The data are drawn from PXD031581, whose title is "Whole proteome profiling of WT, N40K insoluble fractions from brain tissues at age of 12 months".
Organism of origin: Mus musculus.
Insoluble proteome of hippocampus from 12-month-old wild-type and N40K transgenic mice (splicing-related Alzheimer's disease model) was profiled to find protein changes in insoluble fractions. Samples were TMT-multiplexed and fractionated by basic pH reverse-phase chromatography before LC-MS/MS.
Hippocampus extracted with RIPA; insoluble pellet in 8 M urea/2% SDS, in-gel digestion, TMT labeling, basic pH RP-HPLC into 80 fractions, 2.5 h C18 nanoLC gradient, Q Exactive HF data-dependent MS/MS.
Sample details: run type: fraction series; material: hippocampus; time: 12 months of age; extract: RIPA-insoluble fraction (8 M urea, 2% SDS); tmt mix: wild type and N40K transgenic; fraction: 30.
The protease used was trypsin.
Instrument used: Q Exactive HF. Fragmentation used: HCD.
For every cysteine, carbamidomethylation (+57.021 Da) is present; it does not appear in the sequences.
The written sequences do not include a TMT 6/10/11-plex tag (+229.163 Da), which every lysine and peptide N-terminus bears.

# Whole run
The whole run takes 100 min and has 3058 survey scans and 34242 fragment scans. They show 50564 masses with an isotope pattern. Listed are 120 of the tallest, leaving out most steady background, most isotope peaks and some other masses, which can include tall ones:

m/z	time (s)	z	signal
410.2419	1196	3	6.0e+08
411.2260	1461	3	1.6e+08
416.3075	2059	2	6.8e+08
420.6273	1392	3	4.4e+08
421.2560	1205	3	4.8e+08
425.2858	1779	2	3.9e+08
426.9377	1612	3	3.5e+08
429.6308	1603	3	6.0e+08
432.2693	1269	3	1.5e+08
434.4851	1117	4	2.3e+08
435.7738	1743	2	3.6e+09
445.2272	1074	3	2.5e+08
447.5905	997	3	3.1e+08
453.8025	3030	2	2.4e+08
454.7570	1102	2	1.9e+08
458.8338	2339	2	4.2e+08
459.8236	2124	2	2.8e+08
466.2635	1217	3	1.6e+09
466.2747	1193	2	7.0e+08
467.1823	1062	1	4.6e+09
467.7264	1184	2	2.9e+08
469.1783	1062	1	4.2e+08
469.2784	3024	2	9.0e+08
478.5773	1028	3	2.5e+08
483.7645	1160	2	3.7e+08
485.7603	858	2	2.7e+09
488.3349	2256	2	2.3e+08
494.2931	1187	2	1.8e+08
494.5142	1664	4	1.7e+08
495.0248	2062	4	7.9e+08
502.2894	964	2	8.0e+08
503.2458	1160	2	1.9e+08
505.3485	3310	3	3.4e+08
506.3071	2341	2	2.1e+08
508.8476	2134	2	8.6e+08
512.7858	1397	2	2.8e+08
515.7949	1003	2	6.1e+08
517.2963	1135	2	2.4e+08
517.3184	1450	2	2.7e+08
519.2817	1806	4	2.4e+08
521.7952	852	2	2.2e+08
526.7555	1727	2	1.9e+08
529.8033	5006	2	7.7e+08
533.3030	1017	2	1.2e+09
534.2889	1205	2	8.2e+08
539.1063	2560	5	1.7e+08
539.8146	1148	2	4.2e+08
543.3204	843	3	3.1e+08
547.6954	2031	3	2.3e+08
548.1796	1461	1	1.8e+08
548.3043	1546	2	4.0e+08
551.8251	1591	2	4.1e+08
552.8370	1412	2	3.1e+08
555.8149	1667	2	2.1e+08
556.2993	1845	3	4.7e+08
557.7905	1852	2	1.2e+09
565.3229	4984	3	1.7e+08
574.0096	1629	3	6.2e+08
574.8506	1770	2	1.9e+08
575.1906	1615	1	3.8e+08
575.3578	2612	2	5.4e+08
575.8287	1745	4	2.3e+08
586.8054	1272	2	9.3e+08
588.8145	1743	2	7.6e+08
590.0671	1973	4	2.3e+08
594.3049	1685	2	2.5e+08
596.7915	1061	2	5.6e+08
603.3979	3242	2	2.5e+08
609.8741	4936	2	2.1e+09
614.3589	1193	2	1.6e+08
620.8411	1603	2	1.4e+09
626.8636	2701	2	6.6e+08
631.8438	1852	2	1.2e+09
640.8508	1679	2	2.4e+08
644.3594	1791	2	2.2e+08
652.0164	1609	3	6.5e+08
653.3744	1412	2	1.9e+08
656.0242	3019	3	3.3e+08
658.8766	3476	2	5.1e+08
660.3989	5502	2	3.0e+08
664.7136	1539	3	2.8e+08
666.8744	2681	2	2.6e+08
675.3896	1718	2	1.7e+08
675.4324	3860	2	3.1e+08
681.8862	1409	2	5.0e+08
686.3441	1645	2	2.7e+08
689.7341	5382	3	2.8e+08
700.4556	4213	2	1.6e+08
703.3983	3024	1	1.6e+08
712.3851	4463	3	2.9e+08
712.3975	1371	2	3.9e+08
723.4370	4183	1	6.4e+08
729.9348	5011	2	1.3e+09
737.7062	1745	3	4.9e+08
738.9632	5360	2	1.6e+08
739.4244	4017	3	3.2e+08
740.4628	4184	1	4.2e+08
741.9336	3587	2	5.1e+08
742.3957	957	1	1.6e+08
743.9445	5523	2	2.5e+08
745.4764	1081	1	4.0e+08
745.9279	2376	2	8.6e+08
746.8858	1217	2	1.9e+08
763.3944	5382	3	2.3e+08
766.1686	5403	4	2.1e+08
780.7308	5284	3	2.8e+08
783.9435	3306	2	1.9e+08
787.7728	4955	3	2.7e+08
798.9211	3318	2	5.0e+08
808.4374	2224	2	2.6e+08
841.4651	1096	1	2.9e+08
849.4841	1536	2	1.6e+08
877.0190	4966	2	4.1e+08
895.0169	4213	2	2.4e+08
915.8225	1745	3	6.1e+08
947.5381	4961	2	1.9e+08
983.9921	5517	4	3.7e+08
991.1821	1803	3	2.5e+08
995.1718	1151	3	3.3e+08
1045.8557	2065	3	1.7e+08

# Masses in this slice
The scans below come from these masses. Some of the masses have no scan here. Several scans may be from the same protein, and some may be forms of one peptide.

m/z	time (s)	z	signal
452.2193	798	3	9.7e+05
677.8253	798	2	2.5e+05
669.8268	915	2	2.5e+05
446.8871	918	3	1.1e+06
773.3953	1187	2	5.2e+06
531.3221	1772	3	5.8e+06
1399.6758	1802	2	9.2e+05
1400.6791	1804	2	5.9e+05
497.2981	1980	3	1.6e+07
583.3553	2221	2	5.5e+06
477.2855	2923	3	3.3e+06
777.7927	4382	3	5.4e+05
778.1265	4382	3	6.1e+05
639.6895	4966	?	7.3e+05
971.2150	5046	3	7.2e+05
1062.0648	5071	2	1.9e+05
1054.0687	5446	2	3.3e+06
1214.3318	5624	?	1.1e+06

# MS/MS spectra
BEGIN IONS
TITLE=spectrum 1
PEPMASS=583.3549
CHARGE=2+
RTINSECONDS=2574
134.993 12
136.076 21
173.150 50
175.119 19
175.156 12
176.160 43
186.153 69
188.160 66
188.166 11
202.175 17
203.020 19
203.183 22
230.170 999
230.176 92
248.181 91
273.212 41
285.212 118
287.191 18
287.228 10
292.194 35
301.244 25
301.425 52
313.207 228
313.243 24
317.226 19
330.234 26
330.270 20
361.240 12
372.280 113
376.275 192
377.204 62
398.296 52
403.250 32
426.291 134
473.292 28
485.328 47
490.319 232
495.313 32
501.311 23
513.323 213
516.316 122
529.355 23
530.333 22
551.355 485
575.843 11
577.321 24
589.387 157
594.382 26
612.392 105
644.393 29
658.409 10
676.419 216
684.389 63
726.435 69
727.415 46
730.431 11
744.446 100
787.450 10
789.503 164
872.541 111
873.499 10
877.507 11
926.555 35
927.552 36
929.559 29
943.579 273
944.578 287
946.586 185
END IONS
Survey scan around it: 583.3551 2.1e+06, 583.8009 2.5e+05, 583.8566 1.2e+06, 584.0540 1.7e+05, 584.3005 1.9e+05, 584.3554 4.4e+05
Suggested sequence: M[Oxidation]LGGSVK - 40%
Protein: Zinc finger protein 575 (Znf575, Q3TXZ1), if the peptide is right
Assigned peaks: [(376.275, "y1"), (676.419, "y5"), (789.503, "y6"), (377.204, "b1"), (658.409, "y5-H2O"), (426.291, "b2-CH4SO"), (726.435, "b6-CH4SO"), (551.355, "parent-CH4SO^2+"), (230.170, "whole tag")]

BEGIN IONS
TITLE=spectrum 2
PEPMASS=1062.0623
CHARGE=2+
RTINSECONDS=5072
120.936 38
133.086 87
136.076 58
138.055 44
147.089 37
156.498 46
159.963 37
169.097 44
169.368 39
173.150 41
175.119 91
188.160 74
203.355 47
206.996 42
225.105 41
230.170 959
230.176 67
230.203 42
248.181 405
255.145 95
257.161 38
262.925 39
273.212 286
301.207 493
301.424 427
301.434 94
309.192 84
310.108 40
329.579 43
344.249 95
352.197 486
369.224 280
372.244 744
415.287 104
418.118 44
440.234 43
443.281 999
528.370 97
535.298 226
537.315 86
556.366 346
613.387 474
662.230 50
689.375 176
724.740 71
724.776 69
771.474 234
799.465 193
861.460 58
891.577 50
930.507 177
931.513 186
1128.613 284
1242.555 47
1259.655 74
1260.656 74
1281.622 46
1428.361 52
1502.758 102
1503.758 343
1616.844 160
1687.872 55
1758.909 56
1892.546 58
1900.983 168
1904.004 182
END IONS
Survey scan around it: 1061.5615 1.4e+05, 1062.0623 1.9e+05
Suggested sequence: AAAIGWMPVASGPM[Oxidation]PAPPR via the M+1 peak - 70%; or AAAIGWMP[Oxidation]VASGPMPAPPR via the M+1 peak - 15%; or AAAIGWMPVASGP[Oxidation]MPAPPR via the M+1 peak - 10%
Protein: A-type voltage-gated potassium channel KCND2 (Kcnd2, Q9Z0V2)
Assigned peaks (top candidate): [(175.119, "y1"), (369.224, "y3"), (537.315, "y5"), (301.207, "b1"), (372.244, "b2"), (443.281, "b3"), (556.366, "b4"), (613.387, "b5"), (799.465, "b6"), (930.507, "b7"), (255.145, "y2-NH3"), (352.197, "y3-NH3"), (861.460, "y9-CH4SO"), (1128.613, "y12-CH4SO"), (1259.655, "y13-CH4SO"), (1502.758, "y15-CH4SO"), (273.212, "a1"), (344.249, "a2"), (415.287, "a3"), (528.370, "a4"), (771.474, "a6"), (169.097, "internal PA"), (230.170, "whole tag"), (931.513, "b7 13C"), (1260.656, "y13-CH4SO 13C"), (1503.758, "y15-CH4SO 13C")]

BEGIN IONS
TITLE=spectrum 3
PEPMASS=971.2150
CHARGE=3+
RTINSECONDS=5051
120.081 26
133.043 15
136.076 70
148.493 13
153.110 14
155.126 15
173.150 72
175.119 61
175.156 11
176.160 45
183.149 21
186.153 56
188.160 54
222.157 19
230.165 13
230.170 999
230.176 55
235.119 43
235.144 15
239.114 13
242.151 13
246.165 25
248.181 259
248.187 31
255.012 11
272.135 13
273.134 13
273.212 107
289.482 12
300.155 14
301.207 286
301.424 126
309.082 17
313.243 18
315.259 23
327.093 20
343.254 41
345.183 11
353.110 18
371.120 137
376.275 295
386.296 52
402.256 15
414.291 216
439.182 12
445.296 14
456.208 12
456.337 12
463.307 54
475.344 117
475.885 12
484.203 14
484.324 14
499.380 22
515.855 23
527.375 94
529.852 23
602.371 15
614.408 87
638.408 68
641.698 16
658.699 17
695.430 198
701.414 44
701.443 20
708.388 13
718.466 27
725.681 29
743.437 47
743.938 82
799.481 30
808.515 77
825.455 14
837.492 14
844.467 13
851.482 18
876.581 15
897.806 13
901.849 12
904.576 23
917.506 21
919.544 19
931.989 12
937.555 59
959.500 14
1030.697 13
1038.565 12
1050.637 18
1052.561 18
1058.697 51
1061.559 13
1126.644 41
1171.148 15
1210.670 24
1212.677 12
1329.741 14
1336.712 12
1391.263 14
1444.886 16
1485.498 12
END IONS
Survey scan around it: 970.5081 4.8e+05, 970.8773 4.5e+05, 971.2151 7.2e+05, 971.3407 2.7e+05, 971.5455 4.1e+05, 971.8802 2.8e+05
Suggested sequence: ALLSSKPTNDNTCIEIGYVK via the M+1 peak - 85%; or ALLSSKPTNDN[Deamidated]TCIEIGYVK - 10%
Protein: Ankyrin repeat- and BTB/POZ domain-containing protein 3 (Abtb3, Q6GQW0)
Assigned peaks (top candidate): [(376.275, "y1"), (475.344, "y2"), (638.408, "y3"), (695.430, "y4"), (808.515, "y5"), (937.555, "y6"), (1050.637, "y7"), (1210.670, "y8"), (301.207, "b1"), (414.291, "b2"), (527.375, "b3"), (614.408, "b4"), (701.443, "b5"), (1058.697, "b6"), (529.852, "b6^2+"), (743.437, "b10^2+"), (919.544, "y6-H2O"), (273.212, "a1"), (386.296, "a2"), (499.380, "a3"), (1030.697, "a6"), (300.155, "internal EIG"), (133.043, "immonium C(cam)"), (136.076, "immonium Y"), (230.170, "whole tag"), (743.938, "b10^2+ 13C")]

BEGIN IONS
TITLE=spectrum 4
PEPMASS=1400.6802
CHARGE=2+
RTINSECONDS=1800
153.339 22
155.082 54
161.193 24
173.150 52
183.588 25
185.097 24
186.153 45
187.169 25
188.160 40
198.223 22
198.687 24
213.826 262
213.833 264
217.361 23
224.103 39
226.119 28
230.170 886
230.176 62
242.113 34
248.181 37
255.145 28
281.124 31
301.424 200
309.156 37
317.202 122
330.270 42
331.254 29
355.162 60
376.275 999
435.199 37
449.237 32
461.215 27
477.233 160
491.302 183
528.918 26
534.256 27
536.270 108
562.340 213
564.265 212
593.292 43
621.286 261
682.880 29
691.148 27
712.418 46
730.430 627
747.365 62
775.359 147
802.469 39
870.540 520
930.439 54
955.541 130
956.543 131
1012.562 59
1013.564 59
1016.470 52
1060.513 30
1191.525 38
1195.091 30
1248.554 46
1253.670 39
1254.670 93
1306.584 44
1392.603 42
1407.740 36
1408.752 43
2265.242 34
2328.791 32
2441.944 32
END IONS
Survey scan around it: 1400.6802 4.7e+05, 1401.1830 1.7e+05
Suggested sequence: SCSGPGPGSSSGSGPGPGSGPGAPAADK via the M+2 peak - 99%
Protein: Ankyrin repeat- and BTB/POZ domain-containing protein 3 (Abtb3, Q6GQW0)
Assigned peaks: [(376.275, "y1"), (491.302, "y2"), (562.340, "y3"), (730.430, "y5"), (955.541, "y8"), (1012.562, "y9"), (1253.670, "y12"), (1407.740, "y14"), (317.202, "b1"), (477.233, "b2"), (564.265, "b3"), (621.286, "b4"), (775.359, "b6"), (1016.470, "b9"), (712.418, "y5-H2O"), (449.237, "a2"), (536.270, "a3"), (593.292, "a4"), (747.365, "a6"), (155.082, "internal GP"), (224.103, "internal SGP-H2O"), (226.119, "internal PGA"), (242.113, "internal SGP"), (309.156, "internal GPGP"), (355.162, "internal PAAD"), (230.170, "whole tag"), (956.543, "y8 13C"), (1013.564, "y9 13C"), (1254.670, "y12 13C"), (1408.752, "y14 13C")]

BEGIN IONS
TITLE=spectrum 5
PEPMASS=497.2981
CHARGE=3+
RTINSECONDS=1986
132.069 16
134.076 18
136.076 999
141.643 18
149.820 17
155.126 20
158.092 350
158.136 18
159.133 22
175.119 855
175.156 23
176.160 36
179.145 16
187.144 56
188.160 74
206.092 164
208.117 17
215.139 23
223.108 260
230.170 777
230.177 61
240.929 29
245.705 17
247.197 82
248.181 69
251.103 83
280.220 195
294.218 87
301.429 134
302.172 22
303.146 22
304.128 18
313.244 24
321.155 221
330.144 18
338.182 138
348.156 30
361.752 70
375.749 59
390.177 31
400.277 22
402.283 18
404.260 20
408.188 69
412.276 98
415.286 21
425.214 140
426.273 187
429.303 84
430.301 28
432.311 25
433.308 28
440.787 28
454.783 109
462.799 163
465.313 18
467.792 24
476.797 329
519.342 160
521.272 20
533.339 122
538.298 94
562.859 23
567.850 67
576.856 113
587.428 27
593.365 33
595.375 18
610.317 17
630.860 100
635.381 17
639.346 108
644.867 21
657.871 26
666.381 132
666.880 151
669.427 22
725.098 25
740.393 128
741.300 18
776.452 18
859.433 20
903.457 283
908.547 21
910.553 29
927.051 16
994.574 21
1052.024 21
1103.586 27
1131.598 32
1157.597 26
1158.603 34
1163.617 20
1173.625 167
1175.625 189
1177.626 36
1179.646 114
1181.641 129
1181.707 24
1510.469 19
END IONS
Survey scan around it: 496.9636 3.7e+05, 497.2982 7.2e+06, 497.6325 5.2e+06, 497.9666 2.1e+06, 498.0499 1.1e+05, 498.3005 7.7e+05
Suggested sequence: KYTTLSYR - 99%
Protein: AP2-associated protein kinase 1 (Aak1, Q3UHJ0) (or a close relative)
Assigned peaks: [(175.119, "y1"), (338.182, "y2"), (425.214, "y3"), (538.298, "y4"), (639.346, "y5"), (740.393, "y6"), (903.457, "y7"), (587.428, "b1"), (294.218, "b1^2+"), (375.749, "b2^2+"), (426.273, "b3^2+"), (476.797, "b4^2+"), (533.339, "b5^2+"), (576.856, "b6^2+"), (158.092, "y1-NH3"), (321.155, "y2-NH3"), (408.188, "y3-NH3"), (521.272, "y4-NH3"), (467.792, "b4-H2O^2+"), (567.850, "b6-H2O^2+"), (187.144, "internal TL-CO"), (215.139, "internal TL"), (223.108, "internal SY-CO"), (251.103, "internal SY"), (302.172, "internal TLS"), (136.076, "immonium Y"), (230.170, "whole tag")]

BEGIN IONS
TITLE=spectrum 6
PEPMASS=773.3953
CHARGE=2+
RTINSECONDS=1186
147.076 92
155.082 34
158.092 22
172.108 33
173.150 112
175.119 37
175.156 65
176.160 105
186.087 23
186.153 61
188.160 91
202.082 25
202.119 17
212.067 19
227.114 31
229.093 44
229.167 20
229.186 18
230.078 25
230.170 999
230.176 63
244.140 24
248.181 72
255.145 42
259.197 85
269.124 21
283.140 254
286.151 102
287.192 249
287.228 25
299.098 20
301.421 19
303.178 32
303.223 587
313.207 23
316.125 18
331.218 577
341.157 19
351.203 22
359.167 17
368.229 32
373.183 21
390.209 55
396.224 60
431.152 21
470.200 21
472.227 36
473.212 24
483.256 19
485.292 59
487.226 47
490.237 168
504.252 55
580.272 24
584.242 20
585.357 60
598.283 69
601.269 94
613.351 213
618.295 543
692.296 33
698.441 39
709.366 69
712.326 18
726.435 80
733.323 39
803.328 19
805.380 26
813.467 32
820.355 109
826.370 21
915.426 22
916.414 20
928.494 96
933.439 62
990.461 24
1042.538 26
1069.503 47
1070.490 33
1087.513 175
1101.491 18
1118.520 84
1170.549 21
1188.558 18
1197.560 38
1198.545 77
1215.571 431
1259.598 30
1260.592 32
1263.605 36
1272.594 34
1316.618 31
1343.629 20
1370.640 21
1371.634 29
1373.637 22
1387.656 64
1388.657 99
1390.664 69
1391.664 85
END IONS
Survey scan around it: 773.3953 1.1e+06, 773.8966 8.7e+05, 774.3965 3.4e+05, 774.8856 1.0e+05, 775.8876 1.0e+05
Suggested sequence: TPGQLSDNNSRQ - 99%
Protein: Vacuolar protein sorting-associated protein 26B (Vps26b, Q8C0E2)
Assigned peaks: [(147.076, "y1"), (303.178, "y2"), (390.209, "y3"), (504.252, "y4"), (618.295, "y5"), (733.323, "y6"), (820.355, "y7"), (933.439, "y8"), (1118.520, "y10"), (1215.571, "y11"), (331.218, "b1"), (485.292, "b3"), (613.351, "b4"), (726.435, "b5"), (813.467, "b6"), (928.494, "b7"), (1042.538, "b8"), (286.151, "y2-NH3"), (373.183, "y3-NH3"), (487.226, "y4-NH3"), (601.269, "y5-NH3"), (803.328, "y7-NH3"), (915.426, "y8-H2O"), (916.414, "y8-NH3"), (1101.491, "y10-NH3"), (1197.560, "y11-H2O"), (1198.545, "y11-NH3"), (303.223, "a1"), (585.357, "a4"), (698.441, "a5"), (155.082, "internal PG"), (158.092, "internal GQ-CO"), (186.087, "internal GQ"), (202.082, "internal NS"), (229.093, "internal NN"), (230.078, "internal DN"), (244.140, "internal SR"), (283.140, "internal PGQ"), (316.125, "internal NNS"), (396.224, "internal PGQL"), (431.152, "internal SDNN"), (472.227, "internal NNSR"), (483.256, "internal PGQLS"), (598.283, "internal PGQLSD"), (230.170, "whole tag")]

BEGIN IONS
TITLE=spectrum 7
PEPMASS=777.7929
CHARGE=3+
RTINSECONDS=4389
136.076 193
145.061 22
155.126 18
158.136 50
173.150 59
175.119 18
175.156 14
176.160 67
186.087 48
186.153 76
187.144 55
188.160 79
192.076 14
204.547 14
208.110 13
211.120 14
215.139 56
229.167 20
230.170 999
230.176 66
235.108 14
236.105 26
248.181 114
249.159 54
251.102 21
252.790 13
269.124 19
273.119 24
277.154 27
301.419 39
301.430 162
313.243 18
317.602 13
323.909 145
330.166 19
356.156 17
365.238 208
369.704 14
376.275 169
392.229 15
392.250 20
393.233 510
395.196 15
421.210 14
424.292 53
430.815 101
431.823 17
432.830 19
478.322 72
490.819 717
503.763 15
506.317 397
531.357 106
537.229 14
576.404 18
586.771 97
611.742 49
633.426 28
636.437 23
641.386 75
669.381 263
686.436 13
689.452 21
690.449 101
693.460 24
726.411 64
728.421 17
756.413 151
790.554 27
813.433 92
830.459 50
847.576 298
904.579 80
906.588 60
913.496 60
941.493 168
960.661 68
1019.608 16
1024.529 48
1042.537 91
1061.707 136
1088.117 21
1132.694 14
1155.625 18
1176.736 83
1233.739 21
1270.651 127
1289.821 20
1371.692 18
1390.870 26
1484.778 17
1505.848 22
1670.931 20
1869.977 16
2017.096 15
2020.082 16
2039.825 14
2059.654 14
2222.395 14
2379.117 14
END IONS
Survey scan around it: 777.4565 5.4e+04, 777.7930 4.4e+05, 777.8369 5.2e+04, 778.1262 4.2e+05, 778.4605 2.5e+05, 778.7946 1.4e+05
Suggested sequence: YLYSGQTLDTLGGKK - 99%
Protein: Transforming growth factor-beta-induced protein ig-h3 (Tgfbi, P82198)
Assigned peaks: [(376.275, "y1"), (790.554, "y3"), (847.576, "y4"), (424.292, "y4^2+"), (960.661, "y5"), (1061.707, "y6"), (531.357, "y6^2+"), (1176.736, "y7"), (1289.821, "y8"), (1390.870, "y9"), (393.233, "b1"), (506.317, "b2"), (669.381, "b3"), (756.413, "b4"), (813.433, "b5"), (941.493, "b6"), (1042.537, "b7"), (1155.625, "b8"), (1270.651, "b9"), (1371.692, "b10"), (1484.778, "b11"), (1024.529, "b7-H2O"), (365.238, "a1"), (478.322, "a2"), (641.386, "a3"), (728.421, "a4"), (913.496, "a6"), (145.061, "internal SG"), (186.087, "internal GQ"), (187.144, "internal TL-CO"), (215.139, "internal TL"), (249.159, "internal LY-CO"), (251.102, "internal YS"), (273.119, "internal SGQ"), (277.154, "internal LY"), (330.166, "internal TLD"), (421.210, "internal LYSG"), (136.076, "immonium Y"), (230.170, "whole tag")]

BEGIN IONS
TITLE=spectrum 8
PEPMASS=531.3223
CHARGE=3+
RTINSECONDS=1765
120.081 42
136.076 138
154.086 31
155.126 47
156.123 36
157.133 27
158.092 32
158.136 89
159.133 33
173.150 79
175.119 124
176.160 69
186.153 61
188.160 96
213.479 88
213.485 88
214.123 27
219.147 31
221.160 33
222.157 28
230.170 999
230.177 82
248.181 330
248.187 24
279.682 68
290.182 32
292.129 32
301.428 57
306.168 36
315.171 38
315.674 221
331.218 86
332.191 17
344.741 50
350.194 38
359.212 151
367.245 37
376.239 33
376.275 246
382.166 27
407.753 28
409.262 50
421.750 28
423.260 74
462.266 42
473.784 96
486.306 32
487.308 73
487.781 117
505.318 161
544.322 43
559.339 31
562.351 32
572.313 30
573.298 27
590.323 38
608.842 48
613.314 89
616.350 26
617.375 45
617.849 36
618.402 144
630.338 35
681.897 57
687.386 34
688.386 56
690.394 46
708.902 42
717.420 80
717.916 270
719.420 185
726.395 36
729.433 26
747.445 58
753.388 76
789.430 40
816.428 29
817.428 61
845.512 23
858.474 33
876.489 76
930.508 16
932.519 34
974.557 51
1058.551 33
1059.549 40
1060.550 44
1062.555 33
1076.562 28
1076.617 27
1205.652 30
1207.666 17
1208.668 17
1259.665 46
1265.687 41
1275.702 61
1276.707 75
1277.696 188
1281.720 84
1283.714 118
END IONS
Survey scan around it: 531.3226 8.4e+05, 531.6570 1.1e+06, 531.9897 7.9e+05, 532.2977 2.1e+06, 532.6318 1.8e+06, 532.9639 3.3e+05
Suggested sequence: EKEELEK - 60%; or EKEEIEK - 40%
Protein: Eukaryotic translation initiation factor 5B (Eif5b, Q05D44) (or a close relative)
Assigned peaks (top candidate): [(376.275, "y1"), (505.318, "y2"), (618.402, "y3"), (747.445, "y4"), (876.489, "y5"), (617.375, "y6^2+"), (359.212, "b1"), (845.512, "b3"), (423.260, "b3^2+"), (974.557, "b4"), (487.781, "b4^2+"), (544.322, "b5^2+"), (608.842, "b6^2+"), (487.308, "y2-H2O"), (729.433, "y4-H2O"), (858.474, "y5-H2O"), (331.218, "a1"), (230.170, "whole tag")]
Further peaks fit a co-eluting peptide: REDLVYQSTVR, 3+, precursor 532.30. Ions: y1 175.119, y4 462.266, y5 590.323, b3 630.338, y6 753.388

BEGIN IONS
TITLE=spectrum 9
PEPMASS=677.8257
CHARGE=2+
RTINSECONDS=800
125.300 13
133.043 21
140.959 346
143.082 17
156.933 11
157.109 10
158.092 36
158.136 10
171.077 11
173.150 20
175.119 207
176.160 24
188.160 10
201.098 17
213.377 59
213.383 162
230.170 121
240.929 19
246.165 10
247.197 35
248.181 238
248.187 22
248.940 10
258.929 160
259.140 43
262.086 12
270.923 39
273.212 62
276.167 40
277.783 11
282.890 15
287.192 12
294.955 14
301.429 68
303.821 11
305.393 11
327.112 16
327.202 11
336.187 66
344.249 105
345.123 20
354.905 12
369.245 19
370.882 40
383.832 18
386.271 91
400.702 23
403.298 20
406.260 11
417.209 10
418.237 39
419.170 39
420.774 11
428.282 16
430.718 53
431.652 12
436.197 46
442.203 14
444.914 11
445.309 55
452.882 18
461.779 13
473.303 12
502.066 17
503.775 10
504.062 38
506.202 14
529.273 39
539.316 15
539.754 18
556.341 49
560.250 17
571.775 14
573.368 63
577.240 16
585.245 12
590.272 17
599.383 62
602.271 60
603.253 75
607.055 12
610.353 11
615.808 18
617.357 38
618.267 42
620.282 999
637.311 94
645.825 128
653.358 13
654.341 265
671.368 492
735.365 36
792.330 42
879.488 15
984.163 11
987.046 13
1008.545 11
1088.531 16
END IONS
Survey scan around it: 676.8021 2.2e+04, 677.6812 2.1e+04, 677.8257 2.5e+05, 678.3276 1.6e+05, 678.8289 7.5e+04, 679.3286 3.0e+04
Suggested sequence: RSM[Oxidation]DPSCTR - 99%
Protein: Myeloid-associated differentiation marker (Myadm, O35682)
Assigned peaks: [(175.119, "y1"), (276.167, "y2"), (436.197, "y3"), (620.282, "y5"), (386.271, "b1"), (473.303, "b2"), (735.365, "b4"), (157.109, "y1-H2O"), (158.092, "y1-NH3"), (259.140, "y2-NH3"), (419.170, "y3-NH3"), (506.202, "y4-NH3"), (602.271, "y5-H2O"), (603.253, "y5-NH3"), (556.341, "b3-CH4SO"), (671.368, "b4-CH4SO"), (445.309, "a2"), (645.825, "parent-CH4SO^2+"), (327.112, "internal PSC-H2O"), (345.123, "internal PSC"), (133.043, "immonium C(cam)"), (230.170, "whole tag")]

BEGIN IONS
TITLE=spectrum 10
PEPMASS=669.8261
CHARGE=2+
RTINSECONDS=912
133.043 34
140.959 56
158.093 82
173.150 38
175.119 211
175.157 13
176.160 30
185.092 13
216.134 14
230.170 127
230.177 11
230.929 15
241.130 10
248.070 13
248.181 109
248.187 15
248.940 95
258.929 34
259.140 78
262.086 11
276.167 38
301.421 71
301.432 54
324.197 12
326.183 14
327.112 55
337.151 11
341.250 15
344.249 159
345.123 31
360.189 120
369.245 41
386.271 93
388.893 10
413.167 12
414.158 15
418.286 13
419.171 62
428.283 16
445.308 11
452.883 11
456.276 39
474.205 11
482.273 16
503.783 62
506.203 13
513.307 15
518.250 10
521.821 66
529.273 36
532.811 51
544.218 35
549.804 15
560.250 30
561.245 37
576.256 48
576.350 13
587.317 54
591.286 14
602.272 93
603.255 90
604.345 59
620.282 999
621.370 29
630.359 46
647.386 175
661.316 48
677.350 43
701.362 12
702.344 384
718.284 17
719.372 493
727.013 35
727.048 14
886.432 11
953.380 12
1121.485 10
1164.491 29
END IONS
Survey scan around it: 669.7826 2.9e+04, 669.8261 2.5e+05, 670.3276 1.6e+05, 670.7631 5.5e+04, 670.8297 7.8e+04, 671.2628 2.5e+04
Relative to scan 9, this peptide measures about 16.00 Da lighter. Recurring here: scan 9's b1, y1, y2 and y5. Moved by the same mass: scan 9's b4 to 719.372.
Suggested sequence: RSMDPSCTR - 95%
Protein: Myeloid-associated differentiation marker (Myadm, O35682)
Assigned peaks: [(175.119, "y1"), (276.167, "y2"), (620.282, "y5"), (953.380, "y8"), (386.271, "b1"), (604.345, "b3"), (719.372, "b4"), (360.189, "b4^2+"), (158.093, "y1-NH3"), (259.140, "y2-NH3"), (419.171, "y3-NH3"), (506.203, "y4-NH3"), (602.272, "y5-H2O"), (603.255, "y5-NH3"), (718.284, "y6-NH3"), (456.276, "b2-NH3"), (587.317, "b3-NH3"), (701.362, "b4-H2O"), (702.344, "b4-NH3"), (886.432, "b6-NH3"), (445.308, "a2"), (576.350, "a3"), (661.316, "parent-NH3^2+"), (185.092, "internal PS"), (248.070, "internal SC"), (262.086, "internal CT"), (327.112, "internal PSC-H2O"), (345.123, "internal PSC"), (133.043, "immonium C(cam)"), (230.170, "whole tag")]

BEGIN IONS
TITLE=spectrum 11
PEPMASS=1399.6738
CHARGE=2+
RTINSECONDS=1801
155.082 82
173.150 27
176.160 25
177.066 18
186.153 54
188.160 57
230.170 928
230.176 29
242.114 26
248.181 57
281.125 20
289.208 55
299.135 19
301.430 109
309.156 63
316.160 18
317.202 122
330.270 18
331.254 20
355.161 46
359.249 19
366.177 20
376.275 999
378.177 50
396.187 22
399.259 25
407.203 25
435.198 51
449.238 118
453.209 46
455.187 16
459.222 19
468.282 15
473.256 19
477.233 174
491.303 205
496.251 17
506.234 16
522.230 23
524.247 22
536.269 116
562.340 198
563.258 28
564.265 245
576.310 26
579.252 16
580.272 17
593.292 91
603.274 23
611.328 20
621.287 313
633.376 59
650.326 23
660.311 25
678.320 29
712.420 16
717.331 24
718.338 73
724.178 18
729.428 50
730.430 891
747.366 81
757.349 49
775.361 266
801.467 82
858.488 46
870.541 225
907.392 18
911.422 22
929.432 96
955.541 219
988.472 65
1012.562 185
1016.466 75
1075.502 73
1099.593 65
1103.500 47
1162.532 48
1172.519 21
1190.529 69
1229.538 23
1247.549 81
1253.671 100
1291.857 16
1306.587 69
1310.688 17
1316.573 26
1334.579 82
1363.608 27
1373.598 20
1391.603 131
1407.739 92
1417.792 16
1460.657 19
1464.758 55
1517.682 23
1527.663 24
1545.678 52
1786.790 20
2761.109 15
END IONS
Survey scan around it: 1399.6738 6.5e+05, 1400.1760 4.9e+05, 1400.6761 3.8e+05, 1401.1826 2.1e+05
Suggested sequence: SCSGPGPGSSSGSGPGPGSGPGAPAADK - 99%
Protein: Ankyrin repeat- and BTB/POZ domain-containing protein 3 (Abtb3, Q6GQW0)
Assigned peaks: [(376.275, "y1"), (491.303, "y2"), (562.340, "y3"), (633.376, "y4"), (730.430, "y5"), (801.467, "y6"), (858.488, "y7"), (955.541, "y8"), (1012.562, "y9"), (1099.593, "y10"), (1253.671, "y12"), (1310.688, "y13"), (1407.739, "y14"), (1464.758, "y15"), (317.202, "b1"), (477.233, "b2"), (564.265, "b3"), (621.287, "b4"), (718.338, "b5"), (775.361, "b6"), (929.432, "b8"), (1016.466, "b9"), (1103.500, "b10"), (1190.529, "b11"), (1247.549, "b12"), (1334.579, "b13"), (1391.603, "b14"), (1545.678, "b16"), (1786.790, "b19"), (359.249, "y1-NH3"), (712.420, "y5-H2O"), (459.222, "b2-H2O"), (603.274, "b4-H2O"), (757.349, "b6-H2O"), (911.422, "b8-H2O"), (1172.519, "b11-H2O"), (1229.538, "b12-H2O"), (1316.573, "b13-H2O"), (1373.598, "b14-H2O"), (1527.663, "b16-H2O"), (289.208, "a1"), (449.238, "a2"), (536.269, "a3"), (593.292, "a4"), (747.366, "a6"), (988.472, "a9"), (1075.502, "a10"), (1162.532, "a11"), (1306.587, "a13"), (1363.608, "a14"), (1517.682, "a16"), (155.082, "internal GP"), (242.114, "internal SGP"), (299.135, "internal SGPG"), (309.156, "internal GPGP"), (355.161, "internal PAAD"), (396.187, "internal PGPGS"), (453.209, "internal PGPGSG"), (230.170, "whole tag")]

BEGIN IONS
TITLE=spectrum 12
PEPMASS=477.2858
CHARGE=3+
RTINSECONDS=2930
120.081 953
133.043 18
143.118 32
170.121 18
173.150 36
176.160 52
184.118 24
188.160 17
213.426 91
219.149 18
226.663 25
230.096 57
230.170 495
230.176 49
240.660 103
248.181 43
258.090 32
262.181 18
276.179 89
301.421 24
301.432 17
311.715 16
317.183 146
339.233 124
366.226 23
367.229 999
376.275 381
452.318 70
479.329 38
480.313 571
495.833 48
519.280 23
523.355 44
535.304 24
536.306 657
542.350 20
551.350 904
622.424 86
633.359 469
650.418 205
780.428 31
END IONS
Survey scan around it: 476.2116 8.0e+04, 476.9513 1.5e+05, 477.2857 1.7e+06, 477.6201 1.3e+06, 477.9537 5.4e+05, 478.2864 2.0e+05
Suggested sequence: HIAVFPCK - 99%
Protein: Eukaryotic translation initiation factor 5B (Eif5b, Q05D44)
Assigned peaks: [(376.275, "y1"), (536.306, "y2"), (633.359, "y3"), (317.183, "y3^2+"), (780.428, "y4"), (367.229, "b1"), (184.118, "b1^2+"), (480.313, "b2"), (240.660, "b2^2+"), (551.350, "b3"), (276.179, "b3^2+"), (650.418, "b4"), (519.280, "y2-NH3"), (339.233, "a1"), (452.318, "a2"), (523.355, "a3"), (622.424, "a4"), (230.096, "internal PC-CO"), (258.090, "internal PC"), (120.081, "immonium F"), (133.043, "immonium C(cam)"), (230.170, "whole tag")]

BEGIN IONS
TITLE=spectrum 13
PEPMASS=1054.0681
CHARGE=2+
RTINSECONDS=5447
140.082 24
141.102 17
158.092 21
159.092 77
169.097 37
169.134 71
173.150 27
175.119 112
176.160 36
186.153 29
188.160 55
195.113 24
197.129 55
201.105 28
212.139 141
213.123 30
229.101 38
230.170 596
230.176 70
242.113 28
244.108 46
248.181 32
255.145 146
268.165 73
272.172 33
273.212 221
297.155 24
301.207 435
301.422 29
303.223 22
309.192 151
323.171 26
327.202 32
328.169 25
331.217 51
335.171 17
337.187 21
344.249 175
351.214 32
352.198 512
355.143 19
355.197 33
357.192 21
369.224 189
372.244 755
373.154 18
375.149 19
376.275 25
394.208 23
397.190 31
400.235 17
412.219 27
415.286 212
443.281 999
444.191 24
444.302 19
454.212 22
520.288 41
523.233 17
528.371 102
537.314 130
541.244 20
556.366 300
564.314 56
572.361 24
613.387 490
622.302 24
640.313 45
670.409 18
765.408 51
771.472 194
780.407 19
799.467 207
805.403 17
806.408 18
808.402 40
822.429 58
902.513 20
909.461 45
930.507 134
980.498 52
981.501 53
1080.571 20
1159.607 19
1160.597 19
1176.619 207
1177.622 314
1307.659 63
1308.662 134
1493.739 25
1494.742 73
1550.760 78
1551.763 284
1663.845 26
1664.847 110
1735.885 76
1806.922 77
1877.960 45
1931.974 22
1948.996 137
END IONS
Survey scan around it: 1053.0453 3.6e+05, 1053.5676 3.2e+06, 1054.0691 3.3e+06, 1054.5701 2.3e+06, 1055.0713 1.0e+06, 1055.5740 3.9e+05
Suggested sequence: AAAIGWMPVASGPMPAPPR via the M+1 peak - 99%
Protein: A-type voltage-gated potassium channel KCND2 (Kcnd2, Q9Z0V2)
Assigned peaks: [(175.119, "y1"), (272.172, "y2"), (369.224, "y3"), (537.314, "y5"), (765.408, "y7"), (822.429, "y8"), (909.461, "y9"), (980.498, "y10"), (1176.619, "y12"), (1307.659, "y13"), (1493.739, "y14"), (1550.760, "y15"), (1663.845, "y16"), (301.207, "b1"), (372.244, "b2"), (443.281, "b3"), (556.366, "b4"), (613.387, "b5"), (799.467, "b6"), (930.507, "b7"), (158.092, "y1-NH3"), (255.145, "y2-NH3"), (351.214, "y3-H2O"), (352.198, "y3-NH3"), (520.288, "y5-NH3"), (805.403, "y8-NH3"), (273.212, "a1"), (344.249, "a2"), (415.286, "a3"), (528.371, "a4"), (771.472, "a6"), (902.513, "a7"), (141.102, "internal PA-CO"), (169.097, "internal PA"), (169.134, "internal PV-CO"), (195.113, "internal PP"), (197.129, "internal PV"), (201.105, "internal MP-CO"), (229.101, "internal MP"), (242.113, "internal SGP"), (244.108, "internal GW"), (268.165, "internal PVA"), (328.169, "internal MPV"), (355.197, "internal PVAS"), (357.192, "internal IGW"), (373.154, "internal SGPM"), (375.149, "internal GWM"), (397.190, "internal PMPA"), (412.219, "internal PVASG"), (159.092, "immonium W"), (230.170, "whole tag"), (806.408, "y8-NH3 13C"), (981.501, "y10 13C"), (1177.622, "y12 13C"), (1308.662, "y13 13C"), (1494.742, "y14 13C"), (1551.763, "y15 13C"), (1664.847, "y16 13C")]

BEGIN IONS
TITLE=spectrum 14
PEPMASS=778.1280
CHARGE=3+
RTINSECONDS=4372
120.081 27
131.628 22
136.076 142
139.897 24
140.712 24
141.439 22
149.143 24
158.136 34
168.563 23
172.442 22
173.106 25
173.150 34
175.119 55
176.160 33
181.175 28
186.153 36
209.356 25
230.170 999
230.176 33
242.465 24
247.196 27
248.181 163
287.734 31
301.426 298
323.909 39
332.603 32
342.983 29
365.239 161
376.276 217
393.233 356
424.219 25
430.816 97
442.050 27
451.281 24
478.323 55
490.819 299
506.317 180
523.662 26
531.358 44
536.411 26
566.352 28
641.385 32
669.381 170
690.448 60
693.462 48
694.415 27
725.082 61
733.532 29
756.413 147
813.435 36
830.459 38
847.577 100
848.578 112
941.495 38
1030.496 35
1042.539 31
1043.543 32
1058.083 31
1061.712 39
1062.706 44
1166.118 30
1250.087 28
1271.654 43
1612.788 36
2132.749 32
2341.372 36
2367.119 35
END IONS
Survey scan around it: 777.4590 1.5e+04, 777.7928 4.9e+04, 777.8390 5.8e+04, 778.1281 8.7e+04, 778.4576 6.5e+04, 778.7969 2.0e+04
Suggested sequence: YLYSGQTLDTLGGKK via the M+1 peak - 99%
Protein: Transforming growth factor-beta-induced protein ig-h3 (Tgfbi, P82198)
Assigned peaks: [(376.276, "y1"), (733.532, "y2"), (847.577, "y4"), (1061.712, "y6"), (531.358, "y6^2+"), (393.233, "b1"), (506.317, "b2"), (669.381, "b3"), (756.413, "b4"), (813.435, "b5"), (941.495, "b6"), (1042.539, "b7"), (365.239, "a1"), (478.323, "a2"), (641.385, "a3"), (136.076, "immonium Y"), (230.170, "whole tag"), (848.578, "y4 13C"), (1043.543, "b7 13C"), (1062.706, "y6 13C")]

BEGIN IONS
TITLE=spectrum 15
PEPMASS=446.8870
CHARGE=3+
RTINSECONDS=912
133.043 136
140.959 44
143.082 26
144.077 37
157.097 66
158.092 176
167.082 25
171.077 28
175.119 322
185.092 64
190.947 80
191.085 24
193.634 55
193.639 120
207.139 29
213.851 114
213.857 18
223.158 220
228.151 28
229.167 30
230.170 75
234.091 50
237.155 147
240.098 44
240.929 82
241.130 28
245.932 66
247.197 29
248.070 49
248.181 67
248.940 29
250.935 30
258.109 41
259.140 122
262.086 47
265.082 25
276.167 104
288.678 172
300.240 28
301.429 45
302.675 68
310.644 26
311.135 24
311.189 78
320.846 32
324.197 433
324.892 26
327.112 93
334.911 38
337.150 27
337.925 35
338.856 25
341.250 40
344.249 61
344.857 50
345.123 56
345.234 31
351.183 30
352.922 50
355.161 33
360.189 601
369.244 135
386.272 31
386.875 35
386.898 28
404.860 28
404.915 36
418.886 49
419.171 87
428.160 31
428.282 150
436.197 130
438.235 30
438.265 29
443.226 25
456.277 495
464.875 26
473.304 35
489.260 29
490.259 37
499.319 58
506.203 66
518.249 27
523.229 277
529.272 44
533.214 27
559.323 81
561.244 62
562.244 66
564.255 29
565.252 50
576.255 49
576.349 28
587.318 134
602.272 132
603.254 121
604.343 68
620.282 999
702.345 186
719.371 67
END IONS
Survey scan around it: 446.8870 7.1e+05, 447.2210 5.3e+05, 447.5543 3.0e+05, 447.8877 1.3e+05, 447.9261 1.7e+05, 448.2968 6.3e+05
The same neutral mass as scan 10, at another charge and at about the same time. The peaks in common include scan 10's b1, b3, b4, b4^2+, y1, y2 and y5.
Suggested sequence: RSMDPSCTR - 99%
Protein: Myeloid-associated differentiation marker (Myadm, O35682)
Assigned peaks: [(175.119, "y1"), (276.167, "y2"), (436.197, "y3"), (523.229, "y4"), (620.282, "y5"), (310.644, "y5^2+"), (386.272, "b1"), (193.639, "b1^2+"), (473.304, "b2"), (237.155, "b2^2+"), (604.343, "b3"), (302.675, "b3^2+"), (719.371, "b4"), (360.189, "b4^2+"), (158.092, "y1-NH3"), (259.140, "y2-NH3"), (419.171, "y3-NH3"), (506.203, "y4-NH3"), (602.272, "y5-H2O"), (603.254, "y5-NH3"), (456.277, "b2-NH3"), (228.151, "b2-H2O^2+"), (587.318, "b3-NH3"), (702.345, "b4-NH3"), (351.183, "b4-H2O^2+"), (443.226, "b6-H2O^2+"), (576.349, "a3"), (157.097, "internal PS-CO"), (167.082, "internal PS-H2O"), (185.092, "internal PS"), (234.091, "internal CT-CO"), (248.070, "internal SC"), (262.086, "internal CT"), (327.112, "internal PSC-H2O"), (345.123, "internal PSC"), (133.043, "immonium C(cam)"), (230.170, "whole tag")]

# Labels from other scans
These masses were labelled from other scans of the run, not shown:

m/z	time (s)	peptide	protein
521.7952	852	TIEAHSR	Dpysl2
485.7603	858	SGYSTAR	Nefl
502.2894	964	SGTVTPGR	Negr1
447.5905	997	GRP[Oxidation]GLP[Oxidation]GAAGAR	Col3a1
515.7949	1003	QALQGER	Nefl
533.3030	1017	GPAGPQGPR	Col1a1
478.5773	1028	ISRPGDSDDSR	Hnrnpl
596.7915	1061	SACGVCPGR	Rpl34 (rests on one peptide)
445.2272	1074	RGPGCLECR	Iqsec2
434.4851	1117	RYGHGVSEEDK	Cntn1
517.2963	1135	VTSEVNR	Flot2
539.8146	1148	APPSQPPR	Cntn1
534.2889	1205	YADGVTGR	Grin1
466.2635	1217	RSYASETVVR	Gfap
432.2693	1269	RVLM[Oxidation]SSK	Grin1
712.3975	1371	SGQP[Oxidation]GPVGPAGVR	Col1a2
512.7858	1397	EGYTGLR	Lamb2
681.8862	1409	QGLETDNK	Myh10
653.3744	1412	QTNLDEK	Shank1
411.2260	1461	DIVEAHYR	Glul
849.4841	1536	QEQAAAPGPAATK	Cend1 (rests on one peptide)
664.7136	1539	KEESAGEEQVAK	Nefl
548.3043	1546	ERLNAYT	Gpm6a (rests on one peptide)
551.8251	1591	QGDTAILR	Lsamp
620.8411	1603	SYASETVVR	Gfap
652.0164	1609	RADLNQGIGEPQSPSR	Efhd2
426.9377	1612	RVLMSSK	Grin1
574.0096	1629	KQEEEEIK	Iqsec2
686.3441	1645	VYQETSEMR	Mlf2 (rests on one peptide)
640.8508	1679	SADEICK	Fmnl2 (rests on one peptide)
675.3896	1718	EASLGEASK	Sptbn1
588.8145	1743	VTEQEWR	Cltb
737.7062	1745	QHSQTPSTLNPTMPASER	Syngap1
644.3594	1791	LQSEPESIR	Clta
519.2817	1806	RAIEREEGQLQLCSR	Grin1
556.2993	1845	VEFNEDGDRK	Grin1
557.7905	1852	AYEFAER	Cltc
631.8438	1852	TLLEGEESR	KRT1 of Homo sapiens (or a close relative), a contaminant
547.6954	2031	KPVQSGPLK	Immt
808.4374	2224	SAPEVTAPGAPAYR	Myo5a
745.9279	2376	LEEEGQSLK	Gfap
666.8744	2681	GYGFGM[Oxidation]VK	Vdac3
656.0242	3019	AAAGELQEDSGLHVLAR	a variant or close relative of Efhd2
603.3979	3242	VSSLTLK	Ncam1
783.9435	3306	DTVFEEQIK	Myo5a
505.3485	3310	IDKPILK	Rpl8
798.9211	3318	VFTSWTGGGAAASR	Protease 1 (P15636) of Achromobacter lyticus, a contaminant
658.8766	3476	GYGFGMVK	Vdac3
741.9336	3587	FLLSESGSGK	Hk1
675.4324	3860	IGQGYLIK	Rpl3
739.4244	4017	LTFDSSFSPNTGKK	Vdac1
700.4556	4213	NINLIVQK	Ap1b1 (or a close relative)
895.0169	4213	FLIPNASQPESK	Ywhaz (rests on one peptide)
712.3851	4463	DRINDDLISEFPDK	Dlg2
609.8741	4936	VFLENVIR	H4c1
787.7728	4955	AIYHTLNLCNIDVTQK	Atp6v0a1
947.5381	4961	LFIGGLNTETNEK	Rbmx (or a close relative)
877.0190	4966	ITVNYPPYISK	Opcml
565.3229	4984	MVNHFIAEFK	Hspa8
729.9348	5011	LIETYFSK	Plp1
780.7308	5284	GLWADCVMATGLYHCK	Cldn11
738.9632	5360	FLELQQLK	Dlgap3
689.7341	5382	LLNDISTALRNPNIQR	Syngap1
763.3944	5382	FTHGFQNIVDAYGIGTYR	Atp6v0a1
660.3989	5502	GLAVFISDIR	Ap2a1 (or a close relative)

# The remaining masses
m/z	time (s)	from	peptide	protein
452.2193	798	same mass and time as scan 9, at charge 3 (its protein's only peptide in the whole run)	RSM[Oxidation]DPSCTR	Myadm (rests on one peptide)
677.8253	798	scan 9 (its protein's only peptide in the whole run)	RSM[Oxidation]DPSCTR	Myadm (rests on one peptide)
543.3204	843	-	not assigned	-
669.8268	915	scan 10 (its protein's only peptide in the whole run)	RSMDPSCTR	Myadm (rests on one peptide)
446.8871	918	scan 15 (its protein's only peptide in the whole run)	RSMDPSCTR	Myadm (rests on one peptide)
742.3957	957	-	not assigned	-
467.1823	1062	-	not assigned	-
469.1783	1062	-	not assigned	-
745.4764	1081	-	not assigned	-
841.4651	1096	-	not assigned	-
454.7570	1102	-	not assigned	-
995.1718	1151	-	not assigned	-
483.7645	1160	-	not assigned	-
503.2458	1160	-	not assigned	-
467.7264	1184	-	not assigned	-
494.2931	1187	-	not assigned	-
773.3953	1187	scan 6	TPGQLSDNNSRQ	Vps26b
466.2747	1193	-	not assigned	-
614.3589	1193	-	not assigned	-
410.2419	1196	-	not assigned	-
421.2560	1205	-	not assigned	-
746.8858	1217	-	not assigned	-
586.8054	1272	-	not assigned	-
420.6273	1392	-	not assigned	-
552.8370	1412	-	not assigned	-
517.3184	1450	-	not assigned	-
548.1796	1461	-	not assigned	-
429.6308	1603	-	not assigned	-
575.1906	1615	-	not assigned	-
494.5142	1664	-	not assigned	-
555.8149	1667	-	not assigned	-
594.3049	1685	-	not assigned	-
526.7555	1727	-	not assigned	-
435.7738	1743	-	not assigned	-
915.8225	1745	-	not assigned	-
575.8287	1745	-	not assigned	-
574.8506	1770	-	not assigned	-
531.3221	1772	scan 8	EKEELEK (I or L uncertain)	Eif5b (or a close relative)
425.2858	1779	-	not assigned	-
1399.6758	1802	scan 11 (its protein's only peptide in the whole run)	SCSGPGPGSSSGSGPGPGSGPGAPAADK	Abtb3 (rests on one peptide)
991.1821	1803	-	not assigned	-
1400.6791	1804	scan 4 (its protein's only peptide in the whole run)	SCSGPGPGSSSGSGPGPGSGPGAPAADK via the M+2 peak	Abtb3 (rests on one peptide)
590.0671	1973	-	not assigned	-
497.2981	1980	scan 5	KYTTLSYR	Aak1 (or a close relative)
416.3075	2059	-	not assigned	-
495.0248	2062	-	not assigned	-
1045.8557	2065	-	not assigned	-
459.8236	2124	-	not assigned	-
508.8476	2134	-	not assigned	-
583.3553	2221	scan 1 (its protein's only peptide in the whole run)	M[Oxidation]LGGSVK (only a guess)	Znf575, if the peptide is right (rests on one peptide)
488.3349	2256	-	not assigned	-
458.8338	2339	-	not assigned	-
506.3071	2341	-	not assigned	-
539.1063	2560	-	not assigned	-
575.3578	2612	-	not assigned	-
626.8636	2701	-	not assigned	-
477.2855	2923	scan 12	HIAVFPCK	Eif5b
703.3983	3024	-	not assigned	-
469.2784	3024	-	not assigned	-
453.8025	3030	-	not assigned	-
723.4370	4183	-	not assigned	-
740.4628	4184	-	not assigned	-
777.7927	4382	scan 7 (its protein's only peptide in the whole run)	YLYSGQTLDTLGGKK	Tgfbi (rests on one peptide)
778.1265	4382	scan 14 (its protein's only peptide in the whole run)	YLYSGQTLDTLGGKK via the M+1 peak	Tgfbi (rests on one peptide)
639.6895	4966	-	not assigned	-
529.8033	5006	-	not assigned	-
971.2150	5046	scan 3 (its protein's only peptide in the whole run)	ALLSSKPTNDNTCIEIGYVK via the M+1 peak	Abtb3 (rests on one peptide)
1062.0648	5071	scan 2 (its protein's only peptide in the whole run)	AAAIGWMPVASGPM[Oxidation]PAPPR via the M+1 peak (site uncertain)	Kcnd2 (rests on one peptide)
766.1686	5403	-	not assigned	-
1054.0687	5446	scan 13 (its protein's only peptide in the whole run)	AAAIGWMPVASGPMPAPPR via the M+1 peak	Kcnd2 (rests on one peptide)
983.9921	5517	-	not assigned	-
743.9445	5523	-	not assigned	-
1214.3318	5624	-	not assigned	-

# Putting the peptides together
- Scans 3, 4 and 11: 2 peptides of Ankyrin repeat- and BTB/POZ domain-containing protein 3 (Abtb3, Q6GQW0). These scans cover residues 260-287 and 955-974 of its 1109 residues.
- Scans 8 and 12: 2 peptides of Eukaryotic translation initiation factor 5B (Eif5b, Q05D44). These scans cover residues 256-262 and 1082-1089 of its 1216 residues. 1 of the peptides could also come from a close relative.